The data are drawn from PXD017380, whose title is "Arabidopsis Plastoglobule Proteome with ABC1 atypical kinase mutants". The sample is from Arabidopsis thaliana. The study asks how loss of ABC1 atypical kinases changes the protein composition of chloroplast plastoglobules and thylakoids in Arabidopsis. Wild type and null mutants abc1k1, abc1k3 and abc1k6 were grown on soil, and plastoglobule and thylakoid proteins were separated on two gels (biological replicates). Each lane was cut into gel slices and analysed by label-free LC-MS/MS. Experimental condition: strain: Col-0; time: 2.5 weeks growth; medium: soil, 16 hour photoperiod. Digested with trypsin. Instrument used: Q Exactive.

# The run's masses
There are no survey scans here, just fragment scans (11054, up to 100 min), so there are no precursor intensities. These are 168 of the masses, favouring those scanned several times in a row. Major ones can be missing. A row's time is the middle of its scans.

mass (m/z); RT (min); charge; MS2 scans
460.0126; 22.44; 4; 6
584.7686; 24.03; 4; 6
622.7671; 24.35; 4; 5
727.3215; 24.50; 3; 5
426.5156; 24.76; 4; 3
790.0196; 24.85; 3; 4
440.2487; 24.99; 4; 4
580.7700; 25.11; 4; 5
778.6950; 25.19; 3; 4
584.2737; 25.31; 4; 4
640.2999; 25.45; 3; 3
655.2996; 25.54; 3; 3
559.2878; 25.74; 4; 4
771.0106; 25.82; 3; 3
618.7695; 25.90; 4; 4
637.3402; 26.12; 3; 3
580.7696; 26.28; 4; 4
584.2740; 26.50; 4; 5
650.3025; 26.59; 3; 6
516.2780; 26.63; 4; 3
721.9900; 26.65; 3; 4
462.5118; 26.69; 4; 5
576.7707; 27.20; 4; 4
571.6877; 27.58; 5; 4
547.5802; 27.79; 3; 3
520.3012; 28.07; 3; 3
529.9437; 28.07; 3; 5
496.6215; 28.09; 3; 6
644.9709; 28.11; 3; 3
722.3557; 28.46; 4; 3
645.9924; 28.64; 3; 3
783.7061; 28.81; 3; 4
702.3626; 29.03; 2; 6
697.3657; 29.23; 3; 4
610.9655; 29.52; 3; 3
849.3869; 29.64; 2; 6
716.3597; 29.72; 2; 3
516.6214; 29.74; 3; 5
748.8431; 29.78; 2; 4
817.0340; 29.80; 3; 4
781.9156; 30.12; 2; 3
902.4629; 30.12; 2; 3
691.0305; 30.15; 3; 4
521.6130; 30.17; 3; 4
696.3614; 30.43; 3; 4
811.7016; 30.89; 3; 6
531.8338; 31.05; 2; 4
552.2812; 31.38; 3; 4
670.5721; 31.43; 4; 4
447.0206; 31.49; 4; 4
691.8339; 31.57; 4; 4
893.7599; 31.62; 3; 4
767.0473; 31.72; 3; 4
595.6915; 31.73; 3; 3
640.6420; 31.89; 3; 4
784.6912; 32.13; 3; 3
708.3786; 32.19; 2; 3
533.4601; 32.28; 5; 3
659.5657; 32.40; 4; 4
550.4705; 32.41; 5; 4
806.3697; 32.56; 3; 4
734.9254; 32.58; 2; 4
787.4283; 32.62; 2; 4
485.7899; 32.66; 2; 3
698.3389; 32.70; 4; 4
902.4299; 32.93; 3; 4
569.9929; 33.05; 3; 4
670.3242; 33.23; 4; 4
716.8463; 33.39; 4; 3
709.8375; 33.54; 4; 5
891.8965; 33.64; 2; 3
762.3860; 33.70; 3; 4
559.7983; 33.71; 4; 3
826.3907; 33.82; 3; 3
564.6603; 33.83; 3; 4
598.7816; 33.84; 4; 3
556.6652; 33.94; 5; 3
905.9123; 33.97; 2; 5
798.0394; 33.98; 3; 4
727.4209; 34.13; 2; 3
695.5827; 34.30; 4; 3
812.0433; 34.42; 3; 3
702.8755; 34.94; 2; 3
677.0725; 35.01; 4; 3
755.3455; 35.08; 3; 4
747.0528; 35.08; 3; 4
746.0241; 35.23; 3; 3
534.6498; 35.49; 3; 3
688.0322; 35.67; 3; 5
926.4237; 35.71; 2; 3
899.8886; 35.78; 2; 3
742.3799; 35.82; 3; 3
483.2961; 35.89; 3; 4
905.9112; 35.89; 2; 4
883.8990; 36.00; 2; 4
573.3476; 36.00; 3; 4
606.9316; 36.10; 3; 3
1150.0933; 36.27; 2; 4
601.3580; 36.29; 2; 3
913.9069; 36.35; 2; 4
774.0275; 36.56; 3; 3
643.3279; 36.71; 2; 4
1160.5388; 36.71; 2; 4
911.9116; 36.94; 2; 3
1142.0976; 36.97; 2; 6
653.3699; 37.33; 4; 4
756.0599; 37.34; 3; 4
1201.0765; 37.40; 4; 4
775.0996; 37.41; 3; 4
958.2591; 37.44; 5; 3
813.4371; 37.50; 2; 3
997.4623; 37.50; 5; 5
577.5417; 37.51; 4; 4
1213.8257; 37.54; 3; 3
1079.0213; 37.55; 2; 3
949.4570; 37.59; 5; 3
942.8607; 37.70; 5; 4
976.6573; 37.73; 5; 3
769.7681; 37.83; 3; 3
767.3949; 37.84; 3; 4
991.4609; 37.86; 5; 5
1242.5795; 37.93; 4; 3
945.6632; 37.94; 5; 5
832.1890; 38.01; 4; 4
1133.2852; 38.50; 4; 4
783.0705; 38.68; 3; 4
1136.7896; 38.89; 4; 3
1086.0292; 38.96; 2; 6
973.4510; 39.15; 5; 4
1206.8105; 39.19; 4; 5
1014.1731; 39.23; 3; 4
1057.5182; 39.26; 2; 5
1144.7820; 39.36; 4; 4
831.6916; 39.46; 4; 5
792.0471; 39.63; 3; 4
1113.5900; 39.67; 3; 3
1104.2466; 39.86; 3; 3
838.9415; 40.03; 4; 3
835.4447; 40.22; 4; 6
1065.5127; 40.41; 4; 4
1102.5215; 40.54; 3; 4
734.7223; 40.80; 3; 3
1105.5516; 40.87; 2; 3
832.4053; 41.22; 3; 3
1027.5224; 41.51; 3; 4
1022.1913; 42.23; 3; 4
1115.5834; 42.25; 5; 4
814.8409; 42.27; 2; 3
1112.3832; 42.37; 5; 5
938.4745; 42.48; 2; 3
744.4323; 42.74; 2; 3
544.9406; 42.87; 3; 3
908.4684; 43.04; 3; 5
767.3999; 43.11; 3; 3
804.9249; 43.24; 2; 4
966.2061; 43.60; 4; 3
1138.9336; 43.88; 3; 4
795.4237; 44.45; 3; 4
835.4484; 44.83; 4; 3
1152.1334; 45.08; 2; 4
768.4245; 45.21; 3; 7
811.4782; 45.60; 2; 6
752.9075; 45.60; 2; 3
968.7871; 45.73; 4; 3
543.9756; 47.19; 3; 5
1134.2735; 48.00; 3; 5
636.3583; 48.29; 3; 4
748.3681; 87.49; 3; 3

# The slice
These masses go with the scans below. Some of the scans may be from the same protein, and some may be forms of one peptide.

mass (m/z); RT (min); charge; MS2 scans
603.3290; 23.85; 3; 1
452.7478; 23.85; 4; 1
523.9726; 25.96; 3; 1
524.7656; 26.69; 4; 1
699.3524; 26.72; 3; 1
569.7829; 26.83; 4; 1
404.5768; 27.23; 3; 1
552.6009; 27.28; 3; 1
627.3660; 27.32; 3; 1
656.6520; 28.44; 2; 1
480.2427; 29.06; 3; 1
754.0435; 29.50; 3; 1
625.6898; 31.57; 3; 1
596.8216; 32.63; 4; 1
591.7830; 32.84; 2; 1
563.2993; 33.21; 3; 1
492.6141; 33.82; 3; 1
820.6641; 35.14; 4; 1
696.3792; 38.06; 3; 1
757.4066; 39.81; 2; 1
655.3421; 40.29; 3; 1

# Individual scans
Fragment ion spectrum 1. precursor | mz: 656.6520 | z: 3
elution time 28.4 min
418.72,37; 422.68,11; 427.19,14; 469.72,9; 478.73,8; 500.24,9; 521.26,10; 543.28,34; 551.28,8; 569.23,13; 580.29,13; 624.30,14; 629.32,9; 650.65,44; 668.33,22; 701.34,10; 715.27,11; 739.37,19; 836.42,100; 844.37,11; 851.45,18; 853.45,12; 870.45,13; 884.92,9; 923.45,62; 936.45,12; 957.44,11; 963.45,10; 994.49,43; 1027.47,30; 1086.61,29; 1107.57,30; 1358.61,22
Top hit: QAGEEAM[Oxidation]KLASPAFSEASK - 90%
From: Calcium sensing receptor, chloroplastic (CAS, Q9FN48)
Fragment matches:
521.26 → y5
668.33 → y6 +F
739.37 → y7 +A
836.42 → y8 +P
418.72 → y8 2+
923.45 → y9 +S
994.49 → y10 +A
1107.57 → y11 +L
884.92 → y17 2+
569.23 → b6-NH3
715.27 → b7-H2O
422.68 → b8-NH3 2+
957.44 → b9-NH3
478.73 → b9-H2O 2+
1027.47 → b10-H2O
650.65 → parent-H2O 3+

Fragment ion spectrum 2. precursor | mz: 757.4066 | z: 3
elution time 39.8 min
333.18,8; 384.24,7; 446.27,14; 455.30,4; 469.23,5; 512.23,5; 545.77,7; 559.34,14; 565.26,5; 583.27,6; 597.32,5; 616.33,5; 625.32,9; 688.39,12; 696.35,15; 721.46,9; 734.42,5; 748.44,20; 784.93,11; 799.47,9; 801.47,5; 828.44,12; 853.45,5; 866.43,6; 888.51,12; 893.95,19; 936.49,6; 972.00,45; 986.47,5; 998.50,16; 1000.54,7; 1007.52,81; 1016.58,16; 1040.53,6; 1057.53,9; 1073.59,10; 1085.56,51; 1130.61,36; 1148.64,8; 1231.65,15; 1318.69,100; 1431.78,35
Top hit: no confident match
Some peaks fit a peptide that may have been co-isolated: VGVAGVMSHISTGGGASLELLEGK, charge 3, m/z 757.07; its peaks: y3 333.18, y5 559.34, y6 688.39, y7 801.47, y8 888.51, y12 1130.61, y13 1231.65, y14 1318.69

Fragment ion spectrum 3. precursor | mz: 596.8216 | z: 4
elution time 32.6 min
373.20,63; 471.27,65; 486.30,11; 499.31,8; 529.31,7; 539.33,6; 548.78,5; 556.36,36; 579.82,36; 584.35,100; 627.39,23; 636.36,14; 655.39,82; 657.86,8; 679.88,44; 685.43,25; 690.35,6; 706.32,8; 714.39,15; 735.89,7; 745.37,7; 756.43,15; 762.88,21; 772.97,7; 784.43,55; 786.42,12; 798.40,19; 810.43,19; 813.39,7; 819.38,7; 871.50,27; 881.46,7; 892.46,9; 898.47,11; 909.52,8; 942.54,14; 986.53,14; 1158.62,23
Top hit: RVSAGLAENQSLSEAWAKIPEK - 99%
From: Photosystem II CP47 reaction center protein (psbB, P56777)
Fragment matches:
486.30 → y4
685.43 → y6 +AK
871.50 → y7 +W
942.54 → y8 +A
1158.62 → y10 +SE
579.82 → y10 2+
636.36 → y11 2+ +L
679.88 → y12 2+ +S
471.27 → b5
584.35 → b6 +L
655.39 → b7 +A
784.43 → b8 +E
898.47 → b9 +N
892.46 → y16-NH3 2+
881.46 → b9-NH3
548.78 → b11-NH3 2+
556.36 → a6
499.31 → int(WAKI)

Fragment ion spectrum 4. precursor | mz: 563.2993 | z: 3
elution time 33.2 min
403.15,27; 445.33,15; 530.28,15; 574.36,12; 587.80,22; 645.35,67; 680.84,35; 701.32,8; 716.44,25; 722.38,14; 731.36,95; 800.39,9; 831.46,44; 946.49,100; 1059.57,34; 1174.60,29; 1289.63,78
Top hit: LITADDLDDAAEKAVK - 99%
From: Succinate--CoA ligase [ADP-forming] subunit beta, mitochondrial (At2g20420, O82662)
Fragment matches:
574.36 → y5
716.44 → y7 +AA
831.46 → y8 +D
946.49 → y9 +D
1059.57 → y10 +L
1174.60 → y11 +D
587.80 → y11 2+
1289.63 → y12 +D
680.84 → y13 2+ +A
731.36 → y14 2+ +T

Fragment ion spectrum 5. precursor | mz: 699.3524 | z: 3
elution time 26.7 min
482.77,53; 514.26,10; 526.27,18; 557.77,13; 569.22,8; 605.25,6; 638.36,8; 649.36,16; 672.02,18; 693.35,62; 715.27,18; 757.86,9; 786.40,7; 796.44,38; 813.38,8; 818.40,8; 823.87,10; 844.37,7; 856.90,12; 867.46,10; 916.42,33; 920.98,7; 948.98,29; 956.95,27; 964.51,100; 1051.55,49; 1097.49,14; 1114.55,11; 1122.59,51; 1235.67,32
Relative to scan 1, the neutral mass is about 128.10 Da heavier. Moved by the same mass, divided by the ion's charge: that scan's y5 to 649.36 (y6 here), y7 to 867.46 (y8 here), y8 to 964.51 (y9 here), y8 2+ to 482.77 (y9 2+ here), y9 to 1051.55 (y10 here).
Top hit: QAGEEAM[Oxidation]KLASPAFSEASKK - 90%
From: Calcium sensing receptor, chloroplastic (CAS, Q9FN48)
Fragment matches:
649.36 → y6
867.46 → y8 +AF
964.51 → y9 +P
482.77 → y9 2+
1051.55 → y10 +S
1122.59 → y11 +A
1235.67 → y12 +L
948.98 → y18 2+
569.22 → b6-NH3
715.27 → b7-H2O
514.26 → b10-H2O 2+
557.77 → b11-H2O 2+
823.87 → b16-NH3 2+
693.35 → parent-H2O 3+

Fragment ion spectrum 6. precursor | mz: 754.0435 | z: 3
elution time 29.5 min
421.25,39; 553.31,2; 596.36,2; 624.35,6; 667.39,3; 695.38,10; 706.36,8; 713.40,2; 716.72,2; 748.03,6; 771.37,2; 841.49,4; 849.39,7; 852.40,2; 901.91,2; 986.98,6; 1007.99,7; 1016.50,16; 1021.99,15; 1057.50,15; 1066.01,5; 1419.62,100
Top hit: EVFAMRDPTQEDPREVAAAK - 90%
From: Succinate--CoA ligase [ADP-forming] subunit beta, mitochondrial (At2g20420, O82662)
Fragment matches:
841.49 → y8
421.25 → y8 2+
706.36 → y13 2+
1016.50 → y18 2+
849.39 → b7
1419.62 → b12
1021.99 → b18 2+
1057.50 → b19 2+ +A
1007.99 → y18-NH3 2+
748.03 → parent-H2O 3+
553.31 → int(PREVA)
624.35 → int(PREVAA)

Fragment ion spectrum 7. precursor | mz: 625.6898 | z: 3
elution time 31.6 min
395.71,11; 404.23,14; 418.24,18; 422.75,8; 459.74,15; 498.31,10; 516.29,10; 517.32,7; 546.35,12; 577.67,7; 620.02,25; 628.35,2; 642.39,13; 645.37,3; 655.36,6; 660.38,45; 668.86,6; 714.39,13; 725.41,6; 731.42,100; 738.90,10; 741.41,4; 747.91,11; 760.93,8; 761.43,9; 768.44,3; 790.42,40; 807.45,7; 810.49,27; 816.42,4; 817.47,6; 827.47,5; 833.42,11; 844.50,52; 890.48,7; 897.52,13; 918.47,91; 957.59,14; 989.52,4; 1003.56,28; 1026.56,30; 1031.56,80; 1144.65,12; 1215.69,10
Top hit: IRDLYEQLIANKATAR - 99%
From: Phosphoribulokinase, chloroplastic (At1g32060, P25697)
Fragment matches:
418.24 → y4
546.35 → y5 +K
660.38 → y6 +N
731.42 → y7 +A
844.50 → y8 +I
422.75 → y8 2+
957.59 → y9 +L
498.31 → b4
790.42 → b6 +YE
395.71 → b6 2+
918.47 → b7 +Q
459.74 → b7 2+
1031.56 → b8 +L
516.29 → b8 2+
1144.65 → b9 +I
1215.69 → b10 +A
714.39 → y7-NH3
827.47 → y8-NH3
890.48 → a7
1003.56 → a8
620.02 → parent-NH3 3+

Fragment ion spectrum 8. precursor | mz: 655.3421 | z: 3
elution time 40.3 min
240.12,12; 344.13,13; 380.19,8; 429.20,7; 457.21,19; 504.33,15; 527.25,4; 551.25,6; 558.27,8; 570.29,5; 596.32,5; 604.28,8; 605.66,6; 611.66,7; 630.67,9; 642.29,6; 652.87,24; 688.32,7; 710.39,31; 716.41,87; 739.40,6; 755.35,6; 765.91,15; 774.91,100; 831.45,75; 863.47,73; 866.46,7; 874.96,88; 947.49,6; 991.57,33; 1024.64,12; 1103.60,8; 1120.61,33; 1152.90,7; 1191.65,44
Top hit: GGTSIEDLAEKFPDMIIK - 99%
From: Succinate--CoA ligase [ADP-forming] subunit beta, mitochondrial (At2g20420, O82662)
Fragment matches:
504.33 → y4
716.41 → y6 +PD
863.47 → y7 +F
991.57 → y8 +K
1120.61 → y9 +E
1191.65 → y10 +A
596.32 → y10 2+
652.87 → y11 2+ +L
710.39 → y12 2+ +D
774.91 → y13 2+ +E
831.45 → y14 2+ +I
874.96 → y15 2+ +S
1103.60 → y9-NH3
765.91 → y13-H2O 2+
527.25 → b6-H2O
755.35 → b8-H2O
429.20 → int(EDLA)
457.21 → int(PDMI)

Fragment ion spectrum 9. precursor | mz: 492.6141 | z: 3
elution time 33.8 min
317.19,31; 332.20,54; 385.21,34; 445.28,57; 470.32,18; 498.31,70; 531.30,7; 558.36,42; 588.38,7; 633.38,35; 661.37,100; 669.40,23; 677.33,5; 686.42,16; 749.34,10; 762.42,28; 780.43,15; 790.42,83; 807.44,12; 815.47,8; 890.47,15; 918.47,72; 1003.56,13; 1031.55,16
Compared with scan 7, this peptide measures about 399.23 Da lighter. The peaks in common include that scan's b4, b6, b7 and b8. Moved by the same mass: that scan's y7 to 332.20 (y3 here), y8 to 445.28 (y4 here), y9 to 558.36 (y5 here).
Top hit: IRDLYEQLIANK - 99%
From: Phosphoribulokinase, chloroplastic (At1g32060, P25697)
Fragment matches:
332.20 → y3 +ANK
445.28 → y4 +I
558.36 → y5 +L
686.42 → y6 +Q
815.47 → y7 +E
385.21 → b3 +IRD
498.31 → b4 +L
661.37 → b5 +Y
790.42 → b6 +E
918.47 → b7 +Q
1031.55 → b8 +L
669.40 → y6-NH3
633.38 → a5
762.42 → a6
890.47 → a7
1003.56 → a8

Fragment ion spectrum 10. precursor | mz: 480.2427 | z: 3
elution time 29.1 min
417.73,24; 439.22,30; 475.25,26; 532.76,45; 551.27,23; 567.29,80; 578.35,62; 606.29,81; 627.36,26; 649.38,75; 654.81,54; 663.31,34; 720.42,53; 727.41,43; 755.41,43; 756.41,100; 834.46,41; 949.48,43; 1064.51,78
Top hit: LNFDDNAAFRQK - 99%
From: Succinate--CoA ligase [ADP-forming] subunit beta, mitochondrial (At2g20420, O82662)
Fragment matches:
578.35 → y4
649.38 → y5 +A
720.42 → y6 +A
834.46 → y7 +N
417.73 → y7 2+
949.48 → y8 +D
475.25 → y8 2+
1064.51 → y9 +D
532.76 → y9 2+
606.29 → y10 2+ +F
663.31 → y11 2+ +N
654.81 → y11-NH3 2+

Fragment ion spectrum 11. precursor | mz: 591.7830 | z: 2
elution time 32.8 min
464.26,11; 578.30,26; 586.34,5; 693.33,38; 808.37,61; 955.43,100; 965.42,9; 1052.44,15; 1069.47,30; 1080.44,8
Against scan 10, this peptide measures about 256.15 Da lighter. Shifted by that mass: that scan's y6 to 464.26 (y4 here), y7 to 578.30 (y5 here), y8 to 693.33 (y6 here), y9 to 808.37 (y7 here).
Top hit: LNFDDNAAFR - 99%
From: Succinate--CoA ligase [ADP-forming] subunit beta, mitochondrial (At2g20420, O82662)
Fragment matches:
464.26 → y4
578.30 → y5 +N
693.33 → y6 +D
808.37 → y7 +D
955.43 → y8 +F
1069.47 → y9 +N
1052.44 → y9-NH3

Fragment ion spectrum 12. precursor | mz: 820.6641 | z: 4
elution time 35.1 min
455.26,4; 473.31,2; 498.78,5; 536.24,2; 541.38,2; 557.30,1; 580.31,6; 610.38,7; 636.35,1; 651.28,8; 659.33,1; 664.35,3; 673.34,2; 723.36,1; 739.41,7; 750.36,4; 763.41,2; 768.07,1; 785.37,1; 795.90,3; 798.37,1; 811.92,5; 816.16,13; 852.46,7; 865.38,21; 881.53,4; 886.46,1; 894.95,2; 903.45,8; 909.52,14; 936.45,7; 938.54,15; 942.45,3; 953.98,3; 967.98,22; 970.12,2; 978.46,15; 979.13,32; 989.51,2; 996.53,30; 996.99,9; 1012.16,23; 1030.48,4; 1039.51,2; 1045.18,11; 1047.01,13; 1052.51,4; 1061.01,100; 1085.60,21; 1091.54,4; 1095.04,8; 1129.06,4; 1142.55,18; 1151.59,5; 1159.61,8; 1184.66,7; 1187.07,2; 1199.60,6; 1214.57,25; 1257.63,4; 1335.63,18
Top hit: TRYDDVDLITIRENTEGEYSGLEHQVVK - 99%
From: Isocitrate dehydrogenase [NAD] catalytic subunit 6, mitochondrial (IDH6, Q8LG77)
Fragment matches:
473.31 → y4
610.38 → y5 +H
739.41 → y6 +E
909.52 → y8 +GL
455.26 → y8 2+
498.78 → y9 2+ +S
1159.61 → y10 +Y
580.31 → y10 2+
673.34 → y12 2+ +GE
1095.04 → y19 2+
1151.59 → y20 2+ +I
768.07 → y20 3+
536.24 → b4
651.28 → b5 +D
865.38 → b7 +VD
978.46 → b8 +L
1091.54 → b9 +I
795.90 → b13 2+
903.45 → b15 2+ +NT
967.98 → b16 2+ +E
1061.01 → b18 2+ +GE
1142.55 → b19 2+ +Y
1214.57 → b21 2+ +SG
1335.63 → b23 2+ +LE
936.45 → b24 3+ +H
979.13 → b25 3+ +Q
1012.16 → b26 3+ +V
1045.18 → b27 3+ +V
664.35 → y12-H2O 2+
1199.60 → y21-NH3 2+
894.95 → b15-NH3 2+
1052.51 → b18-NH3 2+
816.16 → parent-H2O 4+
Probable second peptide in the scan: LASGEVFGPDQPIALK, charge 2, m/z 821.45; its peaks: b6 557.30, y9 938.54, y10 1085.60, y11 1184.66

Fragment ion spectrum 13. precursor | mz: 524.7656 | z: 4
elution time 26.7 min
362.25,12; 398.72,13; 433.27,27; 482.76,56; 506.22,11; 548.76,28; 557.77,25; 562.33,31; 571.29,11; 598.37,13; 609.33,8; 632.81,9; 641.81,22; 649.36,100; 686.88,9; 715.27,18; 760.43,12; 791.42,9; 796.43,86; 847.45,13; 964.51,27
Same neutral mass as scan 5, in a different charge state and at about the same time. Recurring here: that scan's y6, y9 and y9 2+.
Top hit: QAGEEAM[Oxidation]KLASPAFSEASKK - 90%
From: Calcium sensing receptor, chloroplastic (CAS, Q9FN48)
Fragment matches:
362.25 → y3 +SKK
433.27 → y4 +A
562.33 → y5 +E
649.36 → y6 +S
796.43 → y7 +F
398.72 → y7 2+
964.51 → y9 +PA
482.76 → y9 2+
791.42 → y15 2+
609.33 → y12-H2O 2+
847.45 → y16-NH3 2+
715.27 → b7-H2O
557.77 → b11-H2O 2+
641.81 → b13-H2O 2+

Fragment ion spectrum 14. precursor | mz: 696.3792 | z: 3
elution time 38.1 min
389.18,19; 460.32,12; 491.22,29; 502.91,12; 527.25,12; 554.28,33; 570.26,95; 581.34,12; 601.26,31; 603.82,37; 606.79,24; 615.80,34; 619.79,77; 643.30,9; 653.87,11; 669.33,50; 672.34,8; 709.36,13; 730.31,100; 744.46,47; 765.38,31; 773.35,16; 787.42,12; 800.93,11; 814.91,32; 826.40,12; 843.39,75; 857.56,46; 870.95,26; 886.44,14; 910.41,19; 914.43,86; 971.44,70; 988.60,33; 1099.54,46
Top hit: RDEAEEIAGKMLGQVLVTK - 99%
From: Succinate--CoA ligase [ADP-forming] subunit beta, mitochondrial (At2g20420, O82662)
Fragment matches:
460.32 → y4
744.46 → y7 +GQV
857.56 → y8 +L
988.60 → y9 +M
601.26 → b5
730.31 → b6 +E
843.39 → b7 +I
914.43 → b8 +A
971.44 → b9 +G
1099.54 → b10 +K
615.80 → b11 2+ +M
672.34 → b12 2+ +L
870.95 → b16 2+
606.79 → b11-H2O 2+

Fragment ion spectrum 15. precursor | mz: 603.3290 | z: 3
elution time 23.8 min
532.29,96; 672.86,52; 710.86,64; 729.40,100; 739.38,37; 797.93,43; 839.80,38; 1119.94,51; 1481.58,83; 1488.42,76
Top hit: GGVHIVKRDEAEEIAGK - 90%
From: Succinate--CoA ligase [ADP-forming] subunit beta, mitochondrial (At2g20420, O82662)
Fragment matches:
672.86 → y12 2+
729.40 → y13 2+ +I
797.93 → y14 2+ +H
532.29 → y14 3+
710.86 → b13 2+

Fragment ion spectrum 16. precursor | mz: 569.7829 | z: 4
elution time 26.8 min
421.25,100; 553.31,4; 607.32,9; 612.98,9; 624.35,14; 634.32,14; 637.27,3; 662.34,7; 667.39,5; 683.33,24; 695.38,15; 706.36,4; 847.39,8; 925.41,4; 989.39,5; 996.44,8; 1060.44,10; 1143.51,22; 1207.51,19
Top hit: EVFAM[Oxidation]RDPTQEDPREVAAAK - 90%
From: Succinate--CoA ligase [ADP-forming] subunit beta, mitochondrial (At2g20420, O82662)
Fragment matches:
421.25 → y8 2+
607.32 → y11 2+ +QED
706.36 → y13 2+ +PT
634.32 → y17 3+
683.33 → y18 3+ +F
847.39 → b7-H2O
553.31 → int(PREVA)
624.35 → int(PREVAA)

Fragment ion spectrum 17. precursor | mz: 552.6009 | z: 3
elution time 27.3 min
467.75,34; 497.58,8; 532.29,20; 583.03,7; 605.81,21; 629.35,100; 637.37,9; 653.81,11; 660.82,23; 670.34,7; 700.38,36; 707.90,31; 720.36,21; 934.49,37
Top hit: SETQFEPHAPPPYR - 90%
From: Ricin B-like lectin EULS3 (EULS3, Q945P1)
Fragment matches:
532.29 → y4
629.35 → y5 +P
700.38 → y6 +A
934.49 → y8 +PH
467.75 → y8 2+
605.81 → y10 2+ +FE
720.36 → y12 2+ +TQ
660.82 → y11-H2O 2+

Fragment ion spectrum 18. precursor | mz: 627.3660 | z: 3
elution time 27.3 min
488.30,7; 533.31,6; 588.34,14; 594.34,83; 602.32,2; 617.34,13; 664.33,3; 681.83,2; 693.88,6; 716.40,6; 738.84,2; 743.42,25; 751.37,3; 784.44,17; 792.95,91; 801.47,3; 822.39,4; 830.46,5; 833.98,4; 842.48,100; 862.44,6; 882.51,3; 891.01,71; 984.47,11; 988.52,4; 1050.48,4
Top hit: VPVVVRLEGTNVEQGKR - 99%
From: Succinate--CoA ligase [ADP-forming] subunit beta, mitochondrial (At2g20420, O82662)
Fragment matches:
488.30 → y4
617.34 → y5 +E
716.40 → y6 +V
830.46 → y7 +N
988.52 → y9 +GT
693.88 → y12 2+ +RLE
743.42 → y13 2+ +V
792.95 → y14 2+ +V
842.48 → y15 2+ +V
891.01 → y16 2+ +P
594.34 → y16 3+
784.44 → y14-NH3 2+
833.98 → y15-NH3 2+
882.51 → y16-NH3 2+

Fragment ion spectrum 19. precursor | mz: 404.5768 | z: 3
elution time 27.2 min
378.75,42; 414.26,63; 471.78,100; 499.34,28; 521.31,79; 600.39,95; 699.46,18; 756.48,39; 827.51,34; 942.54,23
Top hit: GLVDAGVTKVPR - 99%
From: Probable 2-oxoacid dependent dioxygenase (GSL-OH, Q9SKK4)
Fragment matches:
499.34 → y4
600.39 → y5 +T
699.46 → y6 +V
756.48 → y7 +G
378.75 → y7 2+
827.51 → y8 +A
414.26 → y8 2+
942.54 → y9 +D
471.78 → y9 2+
521.31 → y10 2+ +V

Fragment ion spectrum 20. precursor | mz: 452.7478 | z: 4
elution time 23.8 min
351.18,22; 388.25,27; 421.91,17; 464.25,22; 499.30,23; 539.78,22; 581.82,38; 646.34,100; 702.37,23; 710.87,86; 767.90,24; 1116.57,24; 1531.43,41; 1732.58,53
Top hit: GGVHIVKRDEAEEIAGK - 60%
From: Succinate--CoA ligase [ADP-forming] subunit beta, mitochondrial (At2g20420, O82662), if the peptide is right
Fragment matches:
388.25 → y4
646.34 → y6 +EE
351.18 → b4
581.82 → b11 2+
710.87 → b13 2+ +EE
499.30 → y5-H2O

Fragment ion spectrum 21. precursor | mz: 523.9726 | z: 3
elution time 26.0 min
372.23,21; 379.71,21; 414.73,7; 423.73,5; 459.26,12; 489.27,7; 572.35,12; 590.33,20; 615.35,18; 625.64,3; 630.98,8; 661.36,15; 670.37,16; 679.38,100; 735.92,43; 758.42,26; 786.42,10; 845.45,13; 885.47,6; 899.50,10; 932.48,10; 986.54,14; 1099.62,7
Top hit: VLQTRGETIISPGAK - 99%
From: Protein IN CHLOROPLAST ATPASE BIOGENESIS, chloroplastic (PAB, Q94JY0)
Fragment matches:
372.23 → y4
459.26 → y5 +S
572.35 → y6 +I
615.35 → y12 2+
679.38 → y13 2+ +Q
735.92 → y14 2+ +L
885.47 → b8
670.37 → y13-H2O 2+

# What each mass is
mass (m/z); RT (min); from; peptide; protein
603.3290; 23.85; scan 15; GGVHIVKRDEAEEIAGK; At2g20420
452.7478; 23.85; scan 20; GGVHIVKRDEAEEIAGK (uncertain); At2g20420, if the peptide is right
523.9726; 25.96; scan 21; VLQTRGETIISPGAK; PAB
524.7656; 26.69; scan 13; QAGEEAM[Oxidation]KLASPAFSEASKK; CAS
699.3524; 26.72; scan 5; QAGEEAM[Oxidation]KLASPAFSEASKK; CAS
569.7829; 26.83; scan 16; EVFAM[Oxidation]RDPTQEDPREVAAAK; At2g20420
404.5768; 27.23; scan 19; GLVDAGVTKVPR; GSL-OH
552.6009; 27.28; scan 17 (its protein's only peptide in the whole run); SETQFEPHAPPPYR; EULS3 (rests on one peptide)
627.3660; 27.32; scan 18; VPVVVRLEGTNVEQGKR; At2g20420
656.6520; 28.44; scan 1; QAGEEAM[Oxidation]KLASPAFSEASK; CAS
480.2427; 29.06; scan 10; LNFDDNAAFRQK; At2g20420
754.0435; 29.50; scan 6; EVFAMRDPTQEDPREVAAAK; At2g20420
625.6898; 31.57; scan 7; IRDLYEQLIANKATAR; At1g32060
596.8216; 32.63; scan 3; RVSAGLAENQSLSEAWAKIPEK; psbB
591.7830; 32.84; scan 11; LNFDDNAAFR; At2g20420
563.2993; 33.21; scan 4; LITADDLDDAAEKAVK; At2g20420
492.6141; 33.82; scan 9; IRDLYEQLIANK; At1g32060
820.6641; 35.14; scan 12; TRYDDVDLITIRENTEGEYSGLEHQVVK; IDH6
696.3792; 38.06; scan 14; RDEAEEIAGKMLGQVLVTK; At2g20420
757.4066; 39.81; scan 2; unknown; -
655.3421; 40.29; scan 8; GGTSIEDLAEKFPDMIIK; At2g20420

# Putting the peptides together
- Scans 1, 5 and 13: 2 peptides of Calcium sensing receptor, chloroplastic (CAS, Q9FN48). These scans cover residues 115-134 of its 387 residues.
- Scans 4, 6, 8, 10, 11, 14, 15, 16 and 18: 8 peptides of Succinate--CoA ligase [ADP-forming] subunit beta, mitochondrial (At2g20420, O82662). These scans cover residues 93-118, 163-180, 250-281, 377-393 and 402-417 of its 421 residues. Scan 20 may belong here too.
- Scans 7 and 9: 2 peptides of Phosphoribulokinase, chloroplastic (At1g32060, P25697). These scans cover residues 375-390 of its 395 residues.